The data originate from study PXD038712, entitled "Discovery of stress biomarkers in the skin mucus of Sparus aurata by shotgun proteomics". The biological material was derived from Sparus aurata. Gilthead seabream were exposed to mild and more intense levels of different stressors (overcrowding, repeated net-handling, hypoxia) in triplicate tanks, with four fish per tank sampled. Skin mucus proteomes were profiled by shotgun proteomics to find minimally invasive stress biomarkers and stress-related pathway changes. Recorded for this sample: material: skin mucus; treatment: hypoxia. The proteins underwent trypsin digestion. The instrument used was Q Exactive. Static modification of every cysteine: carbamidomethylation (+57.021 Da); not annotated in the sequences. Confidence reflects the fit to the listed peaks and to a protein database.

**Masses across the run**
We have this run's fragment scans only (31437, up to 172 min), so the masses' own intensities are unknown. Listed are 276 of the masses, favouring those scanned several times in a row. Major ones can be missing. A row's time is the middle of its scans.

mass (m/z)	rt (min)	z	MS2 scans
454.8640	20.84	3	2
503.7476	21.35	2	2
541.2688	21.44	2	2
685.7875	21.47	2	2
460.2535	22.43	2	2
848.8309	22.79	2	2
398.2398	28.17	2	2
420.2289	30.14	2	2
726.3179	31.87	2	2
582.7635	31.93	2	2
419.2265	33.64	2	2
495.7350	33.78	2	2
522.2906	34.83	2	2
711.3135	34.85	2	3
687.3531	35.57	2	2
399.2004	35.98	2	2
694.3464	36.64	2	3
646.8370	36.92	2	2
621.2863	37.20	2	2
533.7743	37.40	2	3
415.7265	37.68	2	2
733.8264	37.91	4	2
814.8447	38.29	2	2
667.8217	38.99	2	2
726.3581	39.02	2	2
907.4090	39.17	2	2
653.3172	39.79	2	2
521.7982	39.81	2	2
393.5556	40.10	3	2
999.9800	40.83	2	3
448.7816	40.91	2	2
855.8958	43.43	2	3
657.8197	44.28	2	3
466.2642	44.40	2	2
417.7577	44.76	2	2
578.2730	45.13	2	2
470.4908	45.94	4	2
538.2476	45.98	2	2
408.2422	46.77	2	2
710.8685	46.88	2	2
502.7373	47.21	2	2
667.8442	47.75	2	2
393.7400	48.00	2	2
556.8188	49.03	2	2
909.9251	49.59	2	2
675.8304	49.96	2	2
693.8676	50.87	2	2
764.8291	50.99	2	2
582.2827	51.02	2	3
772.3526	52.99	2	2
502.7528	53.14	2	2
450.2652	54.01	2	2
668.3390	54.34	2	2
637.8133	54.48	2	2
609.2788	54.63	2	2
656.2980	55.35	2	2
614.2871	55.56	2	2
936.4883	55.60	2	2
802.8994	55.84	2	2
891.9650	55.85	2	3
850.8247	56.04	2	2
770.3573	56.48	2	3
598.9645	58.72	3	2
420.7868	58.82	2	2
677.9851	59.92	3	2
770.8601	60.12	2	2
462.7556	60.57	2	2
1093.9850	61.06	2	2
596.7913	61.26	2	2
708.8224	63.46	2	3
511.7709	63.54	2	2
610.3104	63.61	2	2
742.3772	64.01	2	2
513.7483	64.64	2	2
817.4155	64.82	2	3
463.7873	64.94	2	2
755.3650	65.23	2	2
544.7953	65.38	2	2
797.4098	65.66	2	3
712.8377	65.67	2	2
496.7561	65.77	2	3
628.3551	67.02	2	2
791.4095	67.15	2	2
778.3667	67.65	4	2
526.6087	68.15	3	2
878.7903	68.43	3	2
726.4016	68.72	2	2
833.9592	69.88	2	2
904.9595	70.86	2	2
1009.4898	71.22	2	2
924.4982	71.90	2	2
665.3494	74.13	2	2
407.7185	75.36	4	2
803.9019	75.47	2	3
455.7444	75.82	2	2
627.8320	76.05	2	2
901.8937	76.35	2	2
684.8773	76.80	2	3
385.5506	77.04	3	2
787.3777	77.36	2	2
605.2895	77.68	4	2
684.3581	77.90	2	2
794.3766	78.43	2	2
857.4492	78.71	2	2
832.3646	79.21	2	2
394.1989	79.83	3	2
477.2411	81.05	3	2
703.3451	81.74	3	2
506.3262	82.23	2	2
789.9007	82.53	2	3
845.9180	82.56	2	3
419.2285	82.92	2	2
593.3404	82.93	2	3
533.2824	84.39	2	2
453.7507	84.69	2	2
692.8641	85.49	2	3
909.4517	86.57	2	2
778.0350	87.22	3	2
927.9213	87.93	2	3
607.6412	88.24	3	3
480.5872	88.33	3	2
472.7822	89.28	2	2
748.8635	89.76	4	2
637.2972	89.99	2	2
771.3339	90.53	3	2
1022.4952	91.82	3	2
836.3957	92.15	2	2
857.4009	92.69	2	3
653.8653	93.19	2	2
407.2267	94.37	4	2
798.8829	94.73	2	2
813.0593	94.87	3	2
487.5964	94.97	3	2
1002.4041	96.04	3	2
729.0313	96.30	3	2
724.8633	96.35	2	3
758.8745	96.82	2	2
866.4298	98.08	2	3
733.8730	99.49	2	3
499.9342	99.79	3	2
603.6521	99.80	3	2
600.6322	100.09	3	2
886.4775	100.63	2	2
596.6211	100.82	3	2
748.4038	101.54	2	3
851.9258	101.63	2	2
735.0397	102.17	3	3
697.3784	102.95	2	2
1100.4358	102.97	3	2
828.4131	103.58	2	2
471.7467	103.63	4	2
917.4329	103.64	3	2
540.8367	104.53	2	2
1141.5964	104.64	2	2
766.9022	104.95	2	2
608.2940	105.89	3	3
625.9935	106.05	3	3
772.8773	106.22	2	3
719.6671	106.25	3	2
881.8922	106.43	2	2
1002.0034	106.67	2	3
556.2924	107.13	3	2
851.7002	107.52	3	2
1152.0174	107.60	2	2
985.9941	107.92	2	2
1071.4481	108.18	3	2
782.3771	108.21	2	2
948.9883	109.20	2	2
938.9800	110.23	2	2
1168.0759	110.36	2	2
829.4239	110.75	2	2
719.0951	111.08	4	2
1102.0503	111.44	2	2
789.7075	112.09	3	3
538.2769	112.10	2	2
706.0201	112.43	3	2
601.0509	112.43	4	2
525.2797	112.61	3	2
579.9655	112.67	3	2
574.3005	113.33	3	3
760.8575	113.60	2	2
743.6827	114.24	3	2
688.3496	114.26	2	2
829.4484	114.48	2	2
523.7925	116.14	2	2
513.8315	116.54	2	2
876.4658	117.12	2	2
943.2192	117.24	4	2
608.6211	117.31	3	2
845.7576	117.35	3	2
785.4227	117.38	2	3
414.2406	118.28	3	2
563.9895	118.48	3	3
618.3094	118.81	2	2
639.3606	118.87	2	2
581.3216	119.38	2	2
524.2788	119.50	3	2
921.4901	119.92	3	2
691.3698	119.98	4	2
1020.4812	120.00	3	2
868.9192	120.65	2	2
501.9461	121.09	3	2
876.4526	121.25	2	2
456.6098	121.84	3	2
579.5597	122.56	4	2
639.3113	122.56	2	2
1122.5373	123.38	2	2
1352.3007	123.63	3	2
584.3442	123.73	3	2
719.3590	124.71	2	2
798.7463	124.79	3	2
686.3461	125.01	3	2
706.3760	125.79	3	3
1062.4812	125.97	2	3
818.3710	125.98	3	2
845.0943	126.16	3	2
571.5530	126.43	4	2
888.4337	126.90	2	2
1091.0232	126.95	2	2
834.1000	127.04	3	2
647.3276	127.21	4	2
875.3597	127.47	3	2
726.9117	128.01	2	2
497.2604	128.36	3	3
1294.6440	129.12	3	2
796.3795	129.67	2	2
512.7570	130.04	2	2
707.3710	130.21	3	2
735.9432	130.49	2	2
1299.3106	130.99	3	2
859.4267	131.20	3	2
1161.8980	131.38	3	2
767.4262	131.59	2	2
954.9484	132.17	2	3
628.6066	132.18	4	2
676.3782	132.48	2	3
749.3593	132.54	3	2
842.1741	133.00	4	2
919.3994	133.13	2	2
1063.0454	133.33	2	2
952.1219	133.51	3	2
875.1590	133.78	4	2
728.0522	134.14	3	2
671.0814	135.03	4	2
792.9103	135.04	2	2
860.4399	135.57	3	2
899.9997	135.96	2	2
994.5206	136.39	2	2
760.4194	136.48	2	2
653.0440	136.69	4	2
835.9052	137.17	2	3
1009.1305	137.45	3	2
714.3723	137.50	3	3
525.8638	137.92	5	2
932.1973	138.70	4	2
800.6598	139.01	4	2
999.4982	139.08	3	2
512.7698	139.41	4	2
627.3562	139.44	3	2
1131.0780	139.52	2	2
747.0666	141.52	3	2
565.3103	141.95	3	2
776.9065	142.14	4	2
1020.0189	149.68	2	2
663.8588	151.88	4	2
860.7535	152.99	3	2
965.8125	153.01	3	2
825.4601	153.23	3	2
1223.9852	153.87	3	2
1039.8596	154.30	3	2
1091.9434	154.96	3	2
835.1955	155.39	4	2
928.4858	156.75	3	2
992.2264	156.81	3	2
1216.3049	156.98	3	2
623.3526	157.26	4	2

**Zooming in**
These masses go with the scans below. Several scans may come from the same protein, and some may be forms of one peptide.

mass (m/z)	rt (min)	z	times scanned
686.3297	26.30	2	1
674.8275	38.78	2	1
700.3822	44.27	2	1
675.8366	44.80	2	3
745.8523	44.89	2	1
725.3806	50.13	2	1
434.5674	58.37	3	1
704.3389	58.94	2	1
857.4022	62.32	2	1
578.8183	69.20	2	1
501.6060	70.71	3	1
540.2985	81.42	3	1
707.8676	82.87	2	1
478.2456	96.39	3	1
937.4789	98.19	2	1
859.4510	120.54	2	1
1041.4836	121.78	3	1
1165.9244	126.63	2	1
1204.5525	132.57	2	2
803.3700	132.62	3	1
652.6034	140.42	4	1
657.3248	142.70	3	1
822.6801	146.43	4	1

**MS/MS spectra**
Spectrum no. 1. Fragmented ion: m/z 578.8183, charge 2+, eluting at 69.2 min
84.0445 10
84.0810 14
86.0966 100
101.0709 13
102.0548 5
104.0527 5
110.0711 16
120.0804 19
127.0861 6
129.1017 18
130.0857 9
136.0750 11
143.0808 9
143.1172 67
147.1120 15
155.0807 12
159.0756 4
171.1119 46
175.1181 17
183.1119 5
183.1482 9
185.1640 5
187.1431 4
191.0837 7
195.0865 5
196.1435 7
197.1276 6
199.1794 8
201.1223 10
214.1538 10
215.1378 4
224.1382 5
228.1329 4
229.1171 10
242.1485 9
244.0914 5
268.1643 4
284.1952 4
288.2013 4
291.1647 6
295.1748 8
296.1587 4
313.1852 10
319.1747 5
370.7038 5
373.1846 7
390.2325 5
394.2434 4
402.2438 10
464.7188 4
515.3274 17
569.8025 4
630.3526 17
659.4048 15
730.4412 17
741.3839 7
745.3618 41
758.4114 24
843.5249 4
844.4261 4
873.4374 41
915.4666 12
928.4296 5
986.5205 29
Peptide call: AVLDQDINIR [0.99]
Labelled peaks:
Imm-Q-NH3	84.0445
Imm-L/I	86.0966
Imm-Q	101.0709
a(2)	143.1172
b(2)	171.1119
y(1)	175.1181
internal LD-CO	201.1223
internal IN	228.1329
internal LD	229.1171
internal DQ	244.0914
b(3)	284.1952
y(2)	288.2013
y(6)-H2O^2	370.7038
y(3)	402.2438
y(4)	515.3274
y(5)	630.3526
y(6)-NH3	741.3839
y(6)	758.4114
y(7)	873.4374
y(8)	986.5205
Apparently also in the isolation window: GTGPIAGVIVGSK [z=2] - y(1) 147.1120, b(2) 159.0756, y(3) 291.1647, y(4) 390.2325, y(7) 659.4048, y(8) 730.4412, y(9) 843.5249

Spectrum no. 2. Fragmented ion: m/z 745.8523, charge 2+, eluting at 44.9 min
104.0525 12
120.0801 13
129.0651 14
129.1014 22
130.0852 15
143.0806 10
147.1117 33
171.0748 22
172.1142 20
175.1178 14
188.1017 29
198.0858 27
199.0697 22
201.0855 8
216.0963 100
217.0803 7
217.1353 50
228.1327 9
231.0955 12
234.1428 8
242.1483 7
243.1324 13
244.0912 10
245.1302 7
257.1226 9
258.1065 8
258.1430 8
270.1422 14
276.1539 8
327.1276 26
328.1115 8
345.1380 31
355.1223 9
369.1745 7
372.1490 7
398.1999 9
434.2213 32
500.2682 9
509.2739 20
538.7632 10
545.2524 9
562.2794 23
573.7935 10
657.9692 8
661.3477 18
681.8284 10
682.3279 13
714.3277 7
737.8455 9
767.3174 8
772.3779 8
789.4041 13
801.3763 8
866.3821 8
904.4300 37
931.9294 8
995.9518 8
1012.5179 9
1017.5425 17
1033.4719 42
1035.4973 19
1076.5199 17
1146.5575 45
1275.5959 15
Peptide call: NTELEDQVQSAEK [0.99]
Labelled peaks:
y(1)-H2O	129.1014
y(1)-NH3	130.0852
y(1)	147.1117
a(2)	188.1017
b(2)-H2O	198.0858
b(2)-NH3	199.0697
internal AE	201.0855
b(2)	216.0963
internal QV	228.1327
internal TE	231.0955
internal EL	243.1324
internal DQ	244.0912
y(2)-H2O	258.1430
y(2)	276.1539
b(3)-H2O	327.1276
b(3)-NH3	328.1115
b(3)	345.1380
y(4)	434.2213
y(5)-NH3	545.2524
y(5)	562.2794
y(6)	661.3477
y(7)-NH3	772.3779
y(7)	789.4041
y(8)	904.4300
y(9)	1033.4719
y(10)	1146.5575
y(11)	1275.5959

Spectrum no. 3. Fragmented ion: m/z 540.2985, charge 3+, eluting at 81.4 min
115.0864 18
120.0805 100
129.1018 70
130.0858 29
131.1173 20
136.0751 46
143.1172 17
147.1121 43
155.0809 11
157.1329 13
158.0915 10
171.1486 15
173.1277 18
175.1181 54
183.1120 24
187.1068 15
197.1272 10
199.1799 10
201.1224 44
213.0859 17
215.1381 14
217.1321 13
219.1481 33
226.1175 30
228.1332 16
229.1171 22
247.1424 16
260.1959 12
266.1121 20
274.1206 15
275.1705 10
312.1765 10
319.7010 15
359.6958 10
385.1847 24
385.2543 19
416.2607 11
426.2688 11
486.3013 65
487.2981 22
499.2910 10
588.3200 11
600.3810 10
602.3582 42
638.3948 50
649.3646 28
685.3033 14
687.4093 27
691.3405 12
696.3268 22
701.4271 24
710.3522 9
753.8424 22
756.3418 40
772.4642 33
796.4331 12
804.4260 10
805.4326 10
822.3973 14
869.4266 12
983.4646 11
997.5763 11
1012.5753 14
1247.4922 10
Peptide call: VFSTANPQAVSVLQR isolated at M+2 [0.98]
Labelled peaks:
Imm-F	120.0805
y(1)-NH3	158.0915
y(1)	175.1181
a(2)	219.1481
b(2)	247.1424
y(3)	416.2607
y(9)^2	499.2910
y(5)	602.3582
y(6)	701.4271
y(7)	772.4642
y(9)	997.5763

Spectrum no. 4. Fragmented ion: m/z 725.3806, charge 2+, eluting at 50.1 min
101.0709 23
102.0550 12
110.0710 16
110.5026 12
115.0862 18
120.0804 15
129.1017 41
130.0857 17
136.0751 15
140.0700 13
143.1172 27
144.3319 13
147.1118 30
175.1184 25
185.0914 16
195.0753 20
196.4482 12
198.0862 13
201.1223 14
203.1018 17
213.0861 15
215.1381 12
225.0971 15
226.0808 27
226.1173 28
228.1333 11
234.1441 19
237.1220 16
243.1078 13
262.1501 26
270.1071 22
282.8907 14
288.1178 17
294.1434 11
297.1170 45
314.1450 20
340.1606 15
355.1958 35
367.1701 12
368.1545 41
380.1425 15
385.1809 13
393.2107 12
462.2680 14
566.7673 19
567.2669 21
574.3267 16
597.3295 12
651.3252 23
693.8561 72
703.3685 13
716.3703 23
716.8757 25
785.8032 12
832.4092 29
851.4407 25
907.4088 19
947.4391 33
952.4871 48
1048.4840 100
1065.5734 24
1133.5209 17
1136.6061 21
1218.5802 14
Peptide call: QNAALTSITSSAASK [0.99]
Labelled peaks:
a(1)	101.0709
y(1)-H2O	129.1017
y(1)-NH3	130.0857
y(1)	147.1118
b(2)-H2O	225.0971
b(2)-NH3	226.0808
y(2)	234.1441
b(2)	243.1078
b(3)-NH3	297.1170
b(3)	314.1450
b(4)-H2O	367.1701
b(4)-NH3	368.1545
b(4)	385.1809
y(7)	651.3252
parent-H2O^2	716.3703
parent-H2O^2 13C	716.8757
y(9)	851.4407
y(10)	952.4871
y(11)	1065.5734
y(12)	1136.6061

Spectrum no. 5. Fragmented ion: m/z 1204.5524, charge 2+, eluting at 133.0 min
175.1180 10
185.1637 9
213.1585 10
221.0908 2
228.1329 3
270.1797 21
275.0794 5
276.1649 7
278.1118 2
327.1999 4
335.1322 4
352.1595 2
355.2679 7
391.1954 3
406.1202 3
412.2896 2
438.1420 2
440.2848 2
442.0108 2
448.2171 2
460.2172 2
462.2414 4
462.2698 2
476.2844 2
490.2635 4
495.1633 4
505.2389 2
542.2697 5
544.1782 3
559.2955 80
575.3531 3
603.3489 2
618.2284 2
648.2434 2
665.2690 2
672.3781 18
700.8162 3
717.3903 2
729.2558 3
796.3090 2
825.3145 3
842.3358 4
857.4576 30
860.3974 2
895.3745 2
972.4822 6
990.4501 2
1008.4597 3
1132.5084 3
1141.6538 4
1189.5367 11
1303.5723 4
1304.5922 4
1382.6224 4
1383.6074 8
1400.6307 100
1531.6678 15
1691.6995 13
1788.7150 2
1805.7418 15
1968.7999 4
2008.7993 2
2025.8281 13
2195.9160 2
Peptide call: IVGIGYNCMPNGCDGQLPWTR [0.99]
Labelled peaks:
y(1)	175.1180
a(2)	185.1637
b(2)	213.1585
internal GY	221.0908
internal GIG	228.1329
b(3)	270.1797
internal NC	275.0794
y(2)	276.1649
internal YN	278.1118
internal VGIG	327.1999
internal GYN	335.1322
internal GIGY	391.1954
internal NCM	406.1202
a(5)	412.2896
internal YNC	438.1420
b(5)	440.2848
internal IGYN	448.2171
y(3)	462.2414
internal GYNC	495.1633
y(4)-NH3	542.2697
internal PNGCD	544.1782
y(4)	559.2955
a(6)	575.3531
b(6)	603.3489
y(5)	672.3781
y(12)^2	700.8162
b(7)	717.3903
y(7)	857.4576
b(8)-NH3	860.3974
y(8)	972.4822
b(9)-H2O	990.4501
b(9)	1008.4597
y(9)	1132.5084
y(10)	1189.5367
y(11)	1303.5723
y(12)-H2O	1382.6224
y(12)-NH3	1383.6074
y(12)	1400.6307
y(13)	1531.6678
y(14)	1691.6995
y(15)-NH3	1788.7150
y(15)	1805.7418
y(16)	1968.7999
y(17)-NH3	2008.7993
y(17)	2025.8281
y(19)	2195.9160

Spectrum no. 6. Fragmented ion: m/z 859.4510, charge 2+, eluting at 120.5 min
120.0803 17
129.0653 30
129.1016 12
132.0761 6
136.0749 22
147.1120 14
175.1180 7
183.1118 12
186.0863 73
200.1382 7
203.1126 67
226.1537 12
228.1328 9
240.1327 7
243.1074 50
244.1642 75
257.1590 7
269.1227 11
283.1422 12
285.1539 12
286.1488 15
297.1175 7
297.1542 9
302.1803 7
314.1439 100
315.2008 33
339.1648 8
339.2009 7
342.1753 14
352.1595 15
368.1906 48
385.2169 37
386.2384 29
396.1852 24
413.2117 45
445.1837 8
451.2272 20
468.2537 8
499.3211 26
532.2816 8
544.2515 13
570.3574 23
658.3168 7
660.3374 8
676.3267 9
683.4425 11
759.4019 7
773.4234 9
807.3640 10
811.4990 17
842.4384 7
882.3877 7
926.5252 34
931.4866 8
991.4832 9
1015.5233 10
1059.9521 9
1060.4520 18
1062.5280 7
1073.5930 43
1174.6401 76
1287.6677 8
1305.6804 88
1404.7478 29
Peptide call: AGGQVMTFDQLALAAPK [0.99]
Labelled peaks:
Imm-F	120.0803
b(2)	129.0653
y(1)-H2O	129.1016
y(1)	147.1120
b(3)	186.0863
internal QV-CO	200.1382
y(2)-H2O	226.1537
internal QV	228.1328
internal AAP	240.1327
internal GGQ	243.1074
y(2)	244.1642
internal GQV	285.1539
a(4)	286.1488
b(4)-NH3	297.1175
b(4)	314.1439
y(3)	315.2008
internal GGQV	342.1753
a(5)	385.2169
y(4)	386.2384
b(5)-NH3	396.1852
b(5)	413.2117
y(5)	499.3211
b(6)	544.2515
y(6)	570.3574
y(7)	683.4425
y(8)	811.4990
y(9)	926.5252
y(10)	1073.5930
y(11)	1174.6401
y(12)-H2O	1287.6677
y(12)	1305.6804
y(13)	1404.7478

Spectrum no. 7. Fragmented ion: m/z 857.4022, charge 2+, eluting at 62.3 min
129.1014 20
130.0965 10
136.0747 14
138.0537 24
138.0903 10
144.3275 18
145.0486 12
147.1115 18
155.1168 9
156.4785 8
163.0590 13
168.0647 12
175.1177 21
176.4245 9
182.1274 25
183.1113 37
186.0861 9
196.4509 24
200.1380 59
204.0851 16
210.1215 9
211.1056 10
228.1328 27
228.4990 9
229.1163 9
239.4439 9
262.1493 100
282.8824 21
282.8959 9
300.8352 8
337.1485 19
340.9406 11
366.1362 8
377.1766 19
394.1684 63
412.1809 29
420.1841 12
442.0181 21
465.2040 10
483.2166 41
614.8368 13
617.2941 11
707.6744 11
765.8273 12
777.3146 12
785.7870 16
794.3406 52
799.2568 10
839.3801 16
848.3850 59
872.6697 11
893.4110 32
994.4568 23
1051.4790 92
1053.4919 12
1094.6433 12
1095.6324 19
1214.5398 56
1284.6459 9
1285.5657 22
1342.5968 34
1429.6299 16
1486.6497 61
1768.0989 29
Peptide call: QVGSGAYGTVCSAVDSR [0.90]
Labelled peaks:
Imm-Y	136.0747
y(1)	175.1177
a(2)	200.1380
b(2)-H2O	210.1215
b(2)-NH3	211.1056
b(2)	228.1328
y(2)	262.1493
y(3)	377.1766
b(5)-NH3	412.1809
b(6)-NH3	483.2166
y(7)-NH3	777.3146
y(7)	794.3406
parent-H2O^2	848.3850
y(8)	893.4110
y(9)	994.4568
y(10)	1051.4790
y(11)	1214.5398
y(12)	1285.5657
y(13)	1342.5968
y(14)	1429.6299
y(15)	1486.6497

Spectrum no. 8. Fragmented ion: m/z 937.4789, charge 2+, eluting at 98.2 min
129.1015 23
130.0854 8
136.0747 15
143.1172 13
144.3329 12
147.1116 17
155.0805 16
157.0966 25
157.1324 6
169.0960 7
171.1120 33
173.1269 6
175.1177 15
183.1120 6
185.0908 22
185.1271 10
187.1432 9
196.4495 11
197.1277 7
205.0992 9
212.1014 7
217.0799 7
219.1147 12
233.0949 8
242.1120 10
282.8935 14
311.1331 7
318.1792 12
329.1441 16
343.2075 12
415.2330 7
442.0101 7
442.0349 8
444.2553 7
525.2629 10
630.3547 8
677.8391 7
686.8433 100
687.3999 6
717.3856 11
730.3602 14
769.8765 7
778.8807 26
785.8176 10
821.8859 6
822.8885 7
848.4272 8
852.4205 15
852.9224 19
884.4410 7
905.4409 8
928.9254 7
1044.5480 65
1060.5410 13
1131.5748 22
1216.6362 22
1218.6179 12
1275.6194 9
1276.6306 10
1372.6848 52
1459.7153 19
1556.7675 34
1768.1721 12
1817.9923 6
Peptide call: VAFPSPGSSPVMSSVTPAR [0.99]
Labelled peaks:
a(2)	143.1172
internal PG	155.0805
internal PS-CO	157.0966
internal PA	169.0960
b(2)	171.1120
y(1)	175.1177
internal PS	185.0908
internal PV	197.1277
internal SPG	242.1120
b(3)	318.1792
internal SPGS	329.1441
y(3)	343.2075
b(4)	415.2330
y(4)	444.2553
internal PGSSPV	525.2629
y(6)	630.3547
y(14)-H2O^2	677.8391
y(14)^2	686.8433
y(7)	717.3856
y(15)^2	730.3602
y(16)-H2O^2	769.8765
y(16)^2	778.8807
y(8)	848.4272
y(17)^2	852.4205
y(17)^2 13C	852.9224
y(10)	1044.5480
y(11)	1131.5748
y(12)	1218.6179
y(13)	1275.6194
y(13) 13C	1276.6306
y(14)	1372.6848
y(15)	1459.7153
y(16)	1556.7675

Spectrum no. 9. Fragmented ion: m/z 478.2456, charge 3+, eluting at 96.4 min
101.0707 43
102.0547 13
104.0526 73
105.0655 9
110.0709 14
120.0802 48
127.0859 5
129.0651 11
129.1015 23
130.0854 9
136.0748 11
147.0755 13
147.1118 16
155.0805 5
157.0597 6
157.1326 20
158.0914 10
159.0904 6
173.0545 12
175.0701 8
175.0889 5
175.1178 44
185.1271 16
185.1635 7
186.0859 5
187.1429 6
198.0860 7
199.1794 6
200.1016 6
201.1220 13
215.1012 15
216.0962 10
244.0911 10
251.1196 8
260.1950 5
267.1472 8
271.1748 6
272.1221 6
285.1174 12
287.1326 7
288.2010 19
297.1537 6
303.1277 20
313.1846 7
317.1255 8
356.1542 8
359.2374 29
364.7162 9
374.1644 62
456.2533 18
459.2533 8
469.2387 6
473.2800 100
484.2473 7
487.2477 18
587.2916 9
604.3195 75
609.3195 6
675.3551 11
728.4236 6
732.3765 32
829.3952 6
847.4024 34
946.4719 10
Peptide call: SSQAIVDGAMNALR [0.99]
Labelled peaks:
Imm-Q	101.0707
Imm-M	104.0526
internal GA	129.0651
a(2)	147.0755
b(2)-H2O	157.0597
internal AI-CO	157.1326
y(1)-NH3	158.0914
internal DG	173.0545
b(2)	175.0701
y(1)	175.1178
internal AI	185.1271
internal NA	186.0859
internal SQ-H2O	198.0860
internal QA	200.1016
internal VD	215.1012
internal SQ	216.0962
internal DGA	244.0911
y(2)-NH3	271.1748
internal VDG	272.1221
b(3)-H2O	285.1174
internal SQA	287.1326
y(2)	288.2010
b(3)	303.1277
internal QAI	313.1846
internal AMN	317.1255
b(4)-H2O	356.1542
y(3)	359.2374
b(4)	374.1644
y(4)-NH3	456.2533
a(5)	459.2533
b(5)-H2O	469.2387
y(4)	473.2800
b(5)	487.2477
y(5)-NH3	587.2916
y(5)	604.3195
y(6)	675.3551
y(7)	732.3765
b(9)	829.3952
y(8)	847.4024
y(9)	946.4719

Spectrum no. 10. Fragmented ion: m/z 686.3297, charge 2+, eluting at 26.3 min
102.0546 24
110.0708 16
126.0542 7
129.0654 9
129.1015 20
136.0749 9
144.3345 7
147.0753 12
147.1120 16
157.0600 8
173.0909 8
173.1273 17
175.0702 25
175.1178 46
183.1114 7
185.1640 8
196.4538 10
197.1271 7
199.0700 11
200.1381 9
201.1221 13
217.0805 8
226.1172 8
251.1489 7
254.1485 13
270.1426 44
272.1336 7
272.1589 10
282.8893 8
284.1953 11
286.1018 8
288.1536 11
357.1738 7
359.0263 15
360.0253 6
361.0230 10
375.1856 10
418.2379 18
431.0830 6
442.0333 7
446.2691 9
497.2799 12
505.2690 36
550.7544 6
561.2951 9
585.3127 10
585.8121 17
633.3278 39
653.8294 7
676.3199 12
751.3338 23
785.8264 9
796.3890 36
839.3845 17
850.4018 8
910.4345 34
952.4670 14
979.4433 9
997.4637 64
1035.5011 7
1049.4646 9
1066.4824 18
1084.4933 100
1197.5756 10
Peptide call: SSISSNYQSGSVR [0.99]
Labelled peaks:
Imm-Y	136.0749
a(2)	147.0753
b(2)-H2O	157.0600
internal SI-CO	173.1273
b(2)	175.0702
y(1)	175.1178
internal SI-H2O	183.1114
internal SI	201.1221
b(3)-H2O	270.1426
b(3)	288.1536
b(4)-H2O	357.1738
b(4)	375.1856
y(4)	418.2379
y(5)	505.2690
y(6)	633.3278
y(7)	796.3890
y(8)	910.4345
y(9)	997.4637
y(10)-H2O	1066.4824
y(10)	1084.4933
y(11)	1197.5756

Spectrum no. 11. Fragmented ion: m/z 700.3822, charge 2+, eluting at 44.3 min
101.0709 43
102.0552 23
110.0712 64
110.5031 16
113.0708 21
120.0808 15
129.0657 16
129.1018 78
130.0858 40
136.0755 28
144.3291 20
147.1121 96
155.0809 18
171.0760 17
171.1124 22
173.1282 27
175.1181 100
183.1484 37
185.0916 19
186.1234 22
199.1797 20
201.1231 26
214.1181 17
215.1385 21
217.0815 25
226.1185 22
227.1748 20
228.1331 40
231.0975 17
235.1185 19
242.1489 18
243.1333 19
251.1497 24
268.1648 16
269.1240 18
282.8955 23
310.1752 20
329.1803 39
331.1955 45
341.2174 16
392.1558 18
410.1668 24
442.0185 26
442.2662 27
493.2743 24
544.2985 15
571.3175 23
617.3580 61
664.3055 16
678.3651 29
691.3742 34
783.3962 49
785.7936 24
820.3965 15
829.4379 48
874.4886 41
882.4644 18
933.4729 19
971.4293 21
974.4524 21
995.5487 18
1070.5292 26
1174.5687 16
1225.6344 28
Peptide call: ATLERPDVITER [0.99]
Labelled peaks:
Imm-E	102.0552
b(2)-H2O	155.0809
y(1)	175.1181
b(3)-H2O	268.1648
y(8)^2	493.2743
b(5)	571.3175
y(5)	617.3580
parent-H2O^2	691.3742
b(7)	783.3962
y(7)	829.4379
b(8)	882.4644
b(9)	995.5487
b(11)	1225.6344

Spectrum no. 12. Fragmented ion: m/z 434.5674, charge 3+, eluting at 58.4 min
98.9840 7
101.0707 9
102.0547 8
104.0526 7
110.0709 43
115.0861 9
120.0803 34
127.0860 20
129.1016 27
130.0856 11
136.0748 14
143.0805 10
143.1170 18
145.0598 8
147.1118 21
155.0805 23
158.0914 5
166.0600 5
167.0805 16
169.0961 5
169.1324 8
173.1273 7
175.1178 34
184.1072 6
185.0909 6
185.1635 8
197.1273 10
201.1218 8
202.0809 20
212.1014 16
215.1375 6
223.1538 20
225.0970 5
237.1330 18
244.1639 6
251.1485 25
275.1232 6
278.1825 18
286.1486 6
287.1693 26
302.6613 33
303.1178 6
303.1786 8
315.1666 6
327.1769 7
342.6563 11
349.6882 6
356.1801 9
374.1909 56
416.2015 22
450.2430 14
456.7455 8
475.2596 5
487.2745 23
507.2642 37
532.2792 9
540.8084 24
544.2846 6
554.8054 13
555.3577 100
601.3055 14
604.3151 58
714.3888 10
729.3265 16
Peptide call: VHHIPNPGFQR [0.99]
Labelled peaks:
Imm-Q	101.0707
Imm-H	110.0709
Imm-F	120.0803
y(1)-NH3	158.0914
y(1)	175.1178
b(2)	237.1330
y(2)-NH3	286.1486
y(5)^2	302.6613
y(2)	303.1786
b(6)^2	349.6882
b(3)-H2O	356.1801
b(3)	374.1909
y(3)	450.2430
b(4)	487.2745
y(4)	507.2642
y(5)	604.3151

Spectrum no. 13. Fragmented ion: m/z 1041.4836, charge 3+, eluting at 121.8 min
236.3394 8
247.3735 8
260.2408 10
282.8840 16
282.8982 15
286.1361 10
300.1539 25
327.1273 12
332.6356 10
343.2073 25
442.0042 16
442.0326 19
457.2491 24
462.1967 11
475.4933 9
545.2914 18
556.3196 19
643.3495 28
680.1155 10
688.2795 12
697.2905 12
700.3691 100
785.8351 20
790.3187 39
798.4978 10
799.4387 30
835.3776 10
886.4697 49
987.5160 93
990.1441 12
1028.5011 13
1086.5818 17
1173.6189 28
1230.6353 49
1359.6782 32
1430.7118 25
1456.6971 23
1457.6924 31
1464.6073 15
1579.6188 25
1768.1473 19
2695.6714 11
Peptide call: AKGDEEEEDYNLADIAEGSVTSVGSVNPAR [0.99]
Labelled peaks:
internal LAD	300.1539
y(3)	343.2073
y(4)	457.2491
y(5)	556.3196
y(6)	643.3495
b(12)-H2O^2	688.2795
b(12)^2	697.2905
y(7)	700.3691
b(14)^2	790.3187
y(8)	799.4387
y(9)	886.4697
y(10)	987.5160
y(11)	1086.5818
y(12)	1173.6189
y(13)	1230.6353
y(14)	1359.6782
y(15)	1430.7118
b(13)	1464.6073
b(14)	1579.6188

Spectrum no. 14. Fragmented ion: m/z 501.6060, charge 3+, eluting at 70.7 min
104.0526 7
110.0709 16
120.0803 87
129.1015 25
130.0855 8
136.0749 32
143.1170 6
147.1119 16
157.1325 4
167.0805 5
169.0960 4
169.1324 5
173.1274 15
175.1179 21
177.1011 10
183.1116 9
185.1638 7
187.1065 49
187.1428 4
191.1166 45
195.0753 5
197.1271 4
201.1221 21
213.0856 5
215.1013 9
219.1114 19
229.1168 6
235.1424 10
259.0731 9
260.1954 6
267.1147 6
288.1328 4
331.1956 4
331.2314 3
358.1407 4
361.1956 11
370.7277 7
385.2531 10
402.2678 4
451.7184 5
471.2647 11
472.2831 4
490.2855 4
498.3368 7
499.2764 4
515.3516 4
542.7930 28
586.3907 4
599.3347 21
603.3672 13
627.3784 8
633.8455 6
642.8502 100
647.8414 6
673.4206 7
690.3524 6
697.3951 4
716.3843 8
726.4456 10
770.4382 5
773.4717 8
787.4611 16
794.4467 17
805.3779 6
Peptide call: AFSLSQELRPAQR [0.99]
Labelled peaks:
Imm-F	120.0803
internal PA	169.0960
internal SL-CO	173.1274
y(1)	175.1179
internal SL-H2O	183.1116
a(2)	191.1166
internal SL	201.1221
b(2)	219.1114
b(3)-H2O	288.1328
y(6)^2	370.7277
y(4)	471.2647
y(8)^2	499.2764
y(9)^2	542.7930
y(10)^2	599.3347
y(11)-H2O^2	633.8455
y(11)^2	642.8502
y(12)^2	716.3843

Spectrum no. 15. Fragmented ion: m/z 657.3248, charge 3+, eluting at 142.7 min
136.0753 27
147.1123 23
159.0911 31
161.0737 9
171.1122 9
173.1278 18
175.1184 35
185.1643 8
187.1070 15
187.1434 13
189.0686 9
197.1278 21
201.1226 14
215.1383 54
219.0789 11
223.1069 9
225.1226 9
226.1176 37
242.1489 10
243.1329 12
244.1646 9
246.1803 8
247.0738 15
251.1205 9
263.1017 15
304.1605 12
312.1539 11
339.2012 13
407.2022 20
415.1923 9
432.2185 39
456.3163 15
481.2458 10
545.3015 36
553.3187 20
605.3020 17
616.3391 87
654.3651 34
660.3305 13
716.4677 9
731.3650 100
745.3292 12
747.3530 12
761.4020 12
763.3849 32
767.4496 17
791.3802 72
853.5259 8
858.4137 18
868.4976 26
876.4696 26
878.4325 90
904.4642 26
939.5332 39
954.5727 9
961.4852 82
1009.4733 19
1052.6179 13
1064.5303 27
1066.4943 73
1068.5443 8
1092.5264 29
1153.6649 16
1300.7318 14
Peptide call: SYRPTWIGMFDAIQER [0.99]
Labelled peaks:
Imm-Y	136.0753
Imm-W	159.0911
internal GM-CO	161.0737
internal IG	171.1122
y(1)	175.1184
internal GM	189.0686
a(2)	223.1069
internal IQ	242.1489
internal FD	263.1017
y(2)	304.1605
b(3)	407.2022
y(3)-NH3	415.1923
y(3)	432.2185
b(8)^2	481.2458
y(4)	545.3015
b(5)	605.3020
y(5)	616.3391
y(6)	731.3650
a(6)	763.3849
b(6)	791.3802
a(7)	876.4696
y(7)	878.4325
b(7)	904.4642
b(8)	961.4852
y(8)	1009.4733
a(9)	1064.5303
y(9)	1066.4943
b(9)	1092.5264

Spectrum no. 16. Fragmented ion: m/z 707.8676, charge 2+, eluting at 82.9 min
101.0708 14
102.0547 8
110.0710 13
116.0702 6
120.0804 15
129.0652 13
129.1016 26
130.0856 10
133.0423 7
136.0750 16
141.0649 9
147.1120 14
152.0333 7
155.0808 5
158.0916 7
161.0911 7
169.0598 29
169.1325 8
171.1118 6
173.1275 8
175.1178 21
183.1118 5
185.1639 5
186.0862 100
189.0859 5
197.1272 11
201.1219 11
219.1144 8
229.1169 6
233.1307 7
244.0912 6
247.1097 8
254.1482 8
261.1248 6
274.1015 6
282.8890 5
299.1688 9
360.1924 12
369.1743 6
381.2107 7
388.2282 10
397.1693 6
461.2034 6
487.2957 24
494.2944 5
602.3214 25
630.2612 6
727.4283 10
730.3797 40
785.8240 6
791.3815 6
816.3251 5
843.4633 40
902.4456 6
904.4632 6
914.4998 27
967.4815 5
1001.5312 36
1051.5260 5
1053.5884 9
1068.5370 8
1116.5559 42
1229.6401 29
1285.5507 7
Peptide call: GQLDSALQDVNVR [0.99]
Labelled peaks:
Imm-Q	101.0708
a(2)	158.0916
b(2)-NH3	169.0598
y(1)	175.1178
b(2)	186.0862
internal LD-CO	201.1219
internal LD	229.1169
internal QD	244.0912
internal DSA	274.1015
b(3)	299.1688
y(3)	388.2282
b(4)-NH3	397.1693
y(4)	487.2957
y(5)	602.3214
y(6)	730.3797
y(7)	843.4633
y(8)	914.4998
y(9)	1001.5312
y(10)	1116.5559
y(11)	1229.6401

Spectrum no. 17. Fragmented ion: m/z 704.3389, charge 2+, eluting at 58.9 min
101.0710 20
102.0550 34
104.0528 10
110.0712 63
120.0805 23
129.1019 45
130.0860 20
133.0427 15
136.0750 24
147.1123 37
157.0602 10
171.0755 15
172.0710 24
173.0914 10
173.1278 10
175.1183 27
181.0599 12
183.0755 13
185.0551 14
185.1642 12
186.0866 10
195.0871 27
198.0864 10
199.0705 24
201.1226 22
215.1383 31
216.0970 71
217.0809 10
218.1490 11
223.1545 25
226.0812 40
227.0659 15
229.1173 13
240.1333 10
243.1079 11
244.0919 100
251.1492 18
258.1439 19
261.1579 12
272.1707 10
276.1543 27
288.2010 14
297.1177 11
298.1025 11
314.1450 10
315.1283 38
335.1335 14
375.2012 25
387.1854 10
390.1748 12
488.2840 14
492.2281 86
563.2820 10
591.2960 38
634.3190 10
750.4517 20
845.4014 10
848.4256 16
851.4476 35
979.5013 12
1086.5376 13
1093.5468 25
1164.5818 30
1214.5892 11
Peptide call: NEANQFLVSEEK [0.99]
Labelled peaks:
Imm-Q	101.0710
Imm-E	102.0550
Imm-F	120.0805
y(1)-H2O	129.1019
y(1)-NH3	130.0860
y(1)	147.1123
internal AN	186.0866
internal SE-H2O	199.0705
a(2)	216.0970
internal SE	217.0809
b(2)-H2O	226.0812
b(2)-NH3	227.0659
internal NQ	243.1079
b(2)	244.0919
y(2)-H2O	258.1439
internal FL	261.1579
y(2)	276.1543
b(3)-H2O	297.1177
b(3)-NH3	298.1025
internal ANQ	314.1450
b(3)	315.1283
y(3)-H2O	387.1854
internal NQF	390.1748
internal QFLV	488.2840
y(4)	492.2281
y(5)	591.2960
y(7)	851.4476
y(8)	979.5013
y(9)	1093.5468
y(10)	1164.5818

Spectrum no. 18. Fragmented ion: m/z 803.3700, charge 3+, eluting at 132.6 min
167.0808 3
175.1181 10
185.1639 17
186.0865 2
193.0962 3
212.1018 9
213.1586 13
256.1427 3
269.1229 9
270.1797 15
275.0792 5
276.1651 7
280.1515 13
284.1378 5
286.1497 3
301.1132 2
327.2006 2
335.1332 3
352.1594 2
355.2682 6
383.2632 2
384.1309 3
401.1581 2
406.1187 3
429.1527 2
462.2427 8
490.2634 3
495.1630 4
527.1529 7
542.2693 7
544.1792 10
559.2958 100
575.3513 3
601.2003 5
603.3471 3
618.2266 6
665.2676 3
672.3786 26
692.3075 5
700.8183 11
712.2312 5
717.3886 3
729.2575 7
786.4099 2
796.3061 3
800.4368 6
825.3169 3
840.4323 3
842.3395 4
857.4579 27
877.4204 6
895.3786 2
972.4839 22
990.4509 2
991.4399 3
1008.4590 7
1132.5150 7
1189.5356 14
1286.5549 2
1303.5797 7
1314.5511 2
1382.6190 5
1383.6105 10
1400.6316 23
Same neutral mass as scan 5, in a different charge state and at about the same time. Recurring here: that scan's y(5), y(7), y(8), y(9), y(10), y(11), y(12) and y(12)^2.
Peptide call: IVGIGYNCMPNGCDGQLPWTR [0.99]
Labelled peaks:
y(1)	175.1181
a(2)	185.1639
internal GQ	186.0865
internal PN	212.1018
b(2)	213.1586
internal PW-CO	256.1427
internal PNG	269.1229
b(3)	270.1797
internal NC	275.0792
y(2)	276.1651
y(4)^2	280.1515
internal PW	284.1378
internal DGQ	301.1132
internal VGIG	327.2006
internal GYN	335.1332
a(4)	355.2682
b(4)	383.2632
internal NCM	406.1187
internal PNGC	429.1527
y(3)	462.2427
internal GYNC	495.1630
y(4)-NH3	542.2693
internal PNGCD	544.1792
y(4)	559.2958
a(6)	575.3513
internal PNGCDG	601.2003
b(6)	603.3471
y(5)	672.3786
y(12)-NH3^2	692.3075
y(12)^2	700.8183
b(7)	717.3886
y(6)	800.4368
y(7)-NH3	840.4323
y(7)	857.4579
b(8)	877.4204
y(8)	972.4839
b(9)-H2O	990.4509
b(9)-NH3	991.4399
b(9)	1008.4590
y(9)	1132.5150
y(10)	1189.5356
y(11)-NH3	1286.5549
y(11)	1303.5797
y(12)-H2O	1382.6190
y(12)-NH3	1383.6105
y(12)	1400.6316

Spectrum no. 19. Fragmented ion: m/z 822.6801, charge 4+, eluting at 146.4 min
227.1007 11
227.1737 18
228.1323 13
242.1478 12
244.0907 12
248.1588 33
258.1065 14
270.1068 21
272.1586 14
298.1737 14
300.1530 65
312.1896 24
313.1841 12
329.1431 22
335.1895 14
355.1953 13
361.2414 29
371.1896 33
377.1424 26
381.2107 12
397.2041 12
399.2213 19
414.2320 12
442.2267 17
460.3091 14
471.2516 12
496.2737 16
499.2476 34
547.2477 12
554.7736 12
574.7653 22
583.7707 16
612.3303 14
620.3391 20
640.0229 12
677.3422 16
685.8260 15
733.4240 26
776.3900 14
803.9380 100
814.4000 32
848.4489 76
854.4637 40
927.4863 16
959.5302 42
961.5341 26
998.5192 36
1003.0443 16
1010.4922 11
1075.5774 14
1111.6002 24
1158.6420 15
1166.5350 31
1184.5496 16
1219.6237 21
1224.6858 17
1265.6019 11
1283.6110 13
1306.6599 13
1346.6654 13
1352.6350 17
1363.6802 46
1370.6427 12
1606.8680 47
Peptide call: LLGTQHSEGSSSVSPLTPGDLLIALHNIDSTK [0.90]
Labelled peaks:
b(2)	227.1737
internal NI	228.1323
y(2)	248.1588
internal PGD	270.1068
internal LGT	272.1586
internal SPL	298.1737
internal PLT	312.1896
y(3)	335.1895
internal SVSP	371.1896
internal SPLT	399.2213
b(5)-NH3	496.2737
b(12)-H2O^2	583.7707
y(18)^3	640.0229
y(6)	677.3422
b(14)^2	685.8260
y(15)^2	803.9380
y(7)	814.4000
y(16)^2	854.4637
y(8)	927.4863
y(18)^2	959.5302
y(9)	998.5192
y(19)^2	1003.0443
b(10)	1010.4922
y(10)	1111.6002
b(12)-H2O	1166.5350
b(12)	1184.5496
y(11)	1224.6858
b(13)-H2O	1265.6019
b(13)	1283.6110
b(14)-H2O	1352.6350
b(14)	1370.6427
y(15)	1606.8680

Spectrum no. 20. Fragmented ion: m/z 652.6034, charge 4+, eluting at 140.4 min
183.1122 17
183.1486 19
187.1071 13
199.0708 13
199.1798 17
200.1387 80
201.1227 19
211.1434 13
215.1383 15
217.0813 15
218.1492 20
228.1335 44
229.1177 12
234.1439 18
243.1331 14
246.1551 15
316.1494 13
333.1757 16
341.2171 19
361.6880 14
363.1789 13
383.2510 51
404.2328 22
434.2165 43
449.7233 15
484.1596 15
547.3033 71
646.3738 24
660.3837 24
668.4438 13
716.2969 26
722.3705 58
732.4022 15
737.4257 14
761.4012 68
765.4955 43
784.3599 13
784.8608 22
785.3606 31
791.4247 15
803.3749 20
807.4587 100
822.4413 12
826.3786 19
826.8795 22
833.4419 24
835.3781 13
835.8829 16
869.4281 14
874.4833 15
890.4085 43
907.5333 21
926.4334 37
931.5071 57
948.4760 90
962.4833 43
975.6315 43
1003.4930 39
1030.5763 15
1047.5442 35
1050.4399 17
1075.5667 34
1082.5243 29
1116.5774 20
Peptide call: VAAGERLPLLQDDIILSGHSFEAR [0.90]
Labelled peaks:
y(2)	246.1551
y(7)-H2O	785.3606
y(7)	803.3749
y(8)	890.4085
b(9)	907.5333
y(9)	1003.4930
y(10)	1116.5774

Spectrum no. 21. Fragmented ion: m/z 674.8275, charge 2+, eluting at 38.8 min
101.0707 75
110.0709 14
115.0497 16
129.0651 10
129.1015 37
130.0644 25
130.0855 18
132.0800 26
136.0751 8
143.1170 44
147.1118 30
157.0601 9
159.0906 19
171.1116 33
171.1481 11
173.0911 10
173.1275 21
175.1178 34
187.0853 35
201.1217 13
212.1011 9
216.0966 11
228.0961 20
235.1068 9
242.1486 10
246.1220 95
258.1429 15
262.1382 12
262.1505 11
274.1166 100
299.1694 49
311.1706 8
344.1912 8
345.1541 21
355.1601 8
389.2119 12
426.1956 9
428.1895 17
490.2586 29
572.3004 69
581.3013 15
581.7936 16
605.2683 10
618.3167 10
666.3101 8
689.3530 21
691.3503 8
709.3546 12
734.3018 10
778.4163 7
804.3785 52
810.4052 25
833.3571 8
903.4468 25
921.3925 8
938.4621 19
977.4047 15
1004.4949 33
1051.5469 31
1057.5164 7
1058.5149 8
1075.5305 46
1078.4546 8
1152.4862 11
Peptide call: SWATVDAQTNQK [0.99]
Labelled peaks:
Imm-Q	101.0707
y(1)-H2O	129.1015
y(1)-NH3	130.0855
y(1)	147.1118
Imm-W	159.0906
a(2)	246.1220
y(2)-NH3	258.1429
b(2)	274.1166
b(3)	345.1541
y(3)	389.2119
b(4)-H2O	428.1895
y(4)	490.2586
y(5)	618.3167
parent-NH3^2	666.3101
y(6)	689.3530
y(7)	804.3785
y(8)	903.4468
y(9)	1004.4949
y(10)-H2O	1057.5164
y(10)-H2O 13C	1058.5149
y(10)	1075.5305
Apparently also in the isolation window: GLQLQTHPNVDK [z=2] - b(2) 171.1116, y(2) 262.1382, b(3) 299.1694, y(5) 572.3004, y(6) 709.3546, b(7) 778.4163, y(7) 810.4052, y(8) 938.4621, y(9) 1051.5469

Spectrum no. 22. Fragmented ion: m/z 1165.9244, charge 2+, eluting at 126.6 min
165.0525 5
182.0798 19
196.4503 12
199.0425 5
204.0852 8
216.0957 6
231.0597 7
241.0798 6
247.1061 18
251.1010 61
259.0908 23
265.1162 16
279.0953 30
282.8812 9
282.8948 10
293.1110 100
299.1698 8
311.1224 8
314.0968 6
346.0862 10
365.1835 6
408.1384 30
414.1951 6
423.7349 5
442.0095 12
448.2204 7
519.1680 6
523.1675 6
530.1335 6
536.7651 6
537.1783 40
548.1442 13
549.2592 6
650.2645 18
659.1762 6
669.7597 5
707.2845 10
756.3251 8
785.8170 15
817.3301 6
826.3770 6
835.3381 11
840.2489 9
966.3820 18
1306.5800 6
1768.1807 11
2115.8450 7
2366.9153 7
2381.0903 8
Peptide call: DYEELGQMNTESDDDDYEY [0.99]
Labelled peaks:
y(1)	182.0798
internal NT	216.0957
internal DD	231.0597
internal EE-H2O	241.0798
a(2)	251.1010
internal EE	259.0908
b(2)	279.0953
y(2)-H2O	293.1110
internal LGQ	299.1698
y(2)	311.1224
internal DDD	346.0862
b(3)	408.1384
b(4)-H2O	519.1680
internal DDYE	523.1675
b(4)	537.1783
b(5)	650.2645
b(6)	707.2845
b(7)-H2O	817.3301
b(7)	835.3381
b(8)	966.3820

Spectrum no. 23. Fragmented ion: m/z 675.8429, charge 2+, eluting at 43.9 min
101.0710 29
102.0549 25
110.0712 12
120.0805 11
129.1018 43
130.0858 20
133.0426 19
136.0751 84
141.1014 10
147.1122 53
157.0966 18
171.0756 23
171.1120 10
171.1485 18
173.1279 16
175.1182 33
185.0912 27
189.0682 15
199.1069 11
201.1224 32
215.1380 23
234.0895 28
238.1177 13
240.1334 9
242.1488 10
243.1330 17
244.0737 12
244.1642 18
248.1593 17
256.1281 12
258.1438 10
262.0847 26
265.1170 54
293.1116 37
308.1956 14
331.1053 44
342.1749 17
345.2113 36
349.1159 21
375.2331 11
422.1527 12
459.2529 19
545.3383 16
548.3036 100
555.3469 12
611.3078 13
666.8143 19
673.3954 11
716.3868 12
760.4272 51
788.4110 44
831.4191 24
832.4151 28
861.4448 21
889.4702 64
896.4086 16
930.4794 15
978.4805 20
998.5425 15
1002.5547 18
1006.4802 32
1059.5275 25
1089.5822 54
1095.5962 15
Peptide call: CTSLESQGLVTR [0.90]
Labelled peaks:
Imm-Q	101.0710
Imm-E	102.0549
a(1)	133.0426
y(1)	175.1182
a(2)	234.0895
b(2)-H2O	244.0737
b(2)	262.0847
b(3)-H2O	331.1053
b(3)	349.1159
y(3)	375.2331
y(5)	545.3383
y(6)	673.3954
y(7)	760.4272
y(8)	889.4702
y(9)	1002.5547
y(10)	1089.5822
Apparently also in the isolation window: YEEVDAEQLQK [z=2] - y(1) 147.1122, b(2) 293.1116, b(3) 422.1527, y(6) 716.3868, y(7) 831.4191, y(8) 930.4794, y(9) 1059.5275

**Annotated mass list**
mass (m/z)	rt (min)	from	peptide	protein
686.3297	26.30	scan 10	SSISSNYQSGSVR	mtss1
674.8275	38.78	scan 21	SWATVDAQTNQK	XRCC5
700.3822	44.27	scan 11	ATLERPDVITER	XRCC5
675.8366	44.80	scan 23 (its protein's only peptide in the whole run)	CTSLESQGLVTR	UPAR/Ly6 domain-containing protein (A0A671U5D5) (rests on one peptide)
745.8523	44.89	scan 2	NTELEDQVQSAEK	HOMER3
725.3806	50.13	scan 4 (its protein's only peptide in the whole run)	QNAALTSITSSAASK	ANKLE2 (rests on one peptide)
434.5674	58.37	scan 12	VHHIPNPGFQR	XRCC5
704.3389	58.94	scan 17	NEANQFLVSEEK	XRCC5
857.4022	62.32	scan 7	QVGSGAYGTVCSAVDSR	MAPK12
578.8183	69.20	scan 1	AVLDQDINIR	Complement component 5 (A0A671TKG8)
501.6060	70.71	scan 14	AFSLSQELRPAQR	Complement component 5 (A0A671TKG8)
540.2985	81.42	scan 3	VFSTANPQAVSVLQR isolated at M+2	MAPK12
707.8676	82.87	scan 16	GQLDSALQDVNVR	mtss1
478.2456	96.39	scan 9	SSQAIVDGAMNALR	PDIA6
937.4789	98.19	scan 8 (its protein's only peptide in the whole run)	VAFPSPGSSPVMSSVTPAR	NUP107 (rests on one peptide)
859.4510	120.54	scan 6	AGGQVMTFDQLALAAPK	RPL18
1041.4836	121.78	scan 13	AKGDEEEEDYNLADIAEGSVTSVGSVNPAR	XRCC5
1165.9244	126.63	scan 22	DYEELGQMNTESDDDDYEY	tuba5
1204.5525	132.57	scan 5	IVGIGYNCMPNGCDGQLPWTR	Deoxycytidylate deaminase (A0A671W2G8)
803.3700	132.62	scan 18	IVGIGYNCMPNGCDGQLPWTR	Deoxycytidylate deaminase (A0A671W2G8)
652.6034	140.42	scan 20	VAAGERLPLLQDDIILSGHSFEAR	MCCC1
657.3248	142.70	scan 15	SYRPTWIGMFDAIQER	a variant or close relative of Galactose-specific lectin nattectin-like (A0A671U3V0)
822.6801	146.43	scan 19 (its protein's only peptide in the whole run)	LLGTQHSEGSSSVSPLTPGDLLIALHNIDSTK	SYMPK (rests on one peptide)

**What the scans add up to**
- Scans 1 and 14: 2 peptides of Complement component 5 (c5, A0A671TKG8). These scans cover residues 144-156 and 1320-1329 of its 1691 residues.
- Scans 3 and 7: 2 peptides of mitogen-activated protein kinase (MAPK12, A0A671TJN3). These scans cover residues 69-85 and 305-319 of its 392 residues.
- Scans 10 and 16: 2 peptides of MTSS I-BAR domain containing 1 (mtss1, A0A671UKT0). These scans cover residues 160-172 and 271-283 of its 863 residues.
- Scans 11, 12, 13, 17 and 21: 5 peptides of X-ray repair cross-complementing protein 5 (XRCC5, A0A671Z2U8). These scans cover residues 269-280, 472-482, 507-518, 560-589 and 692-703 of its 725 residues.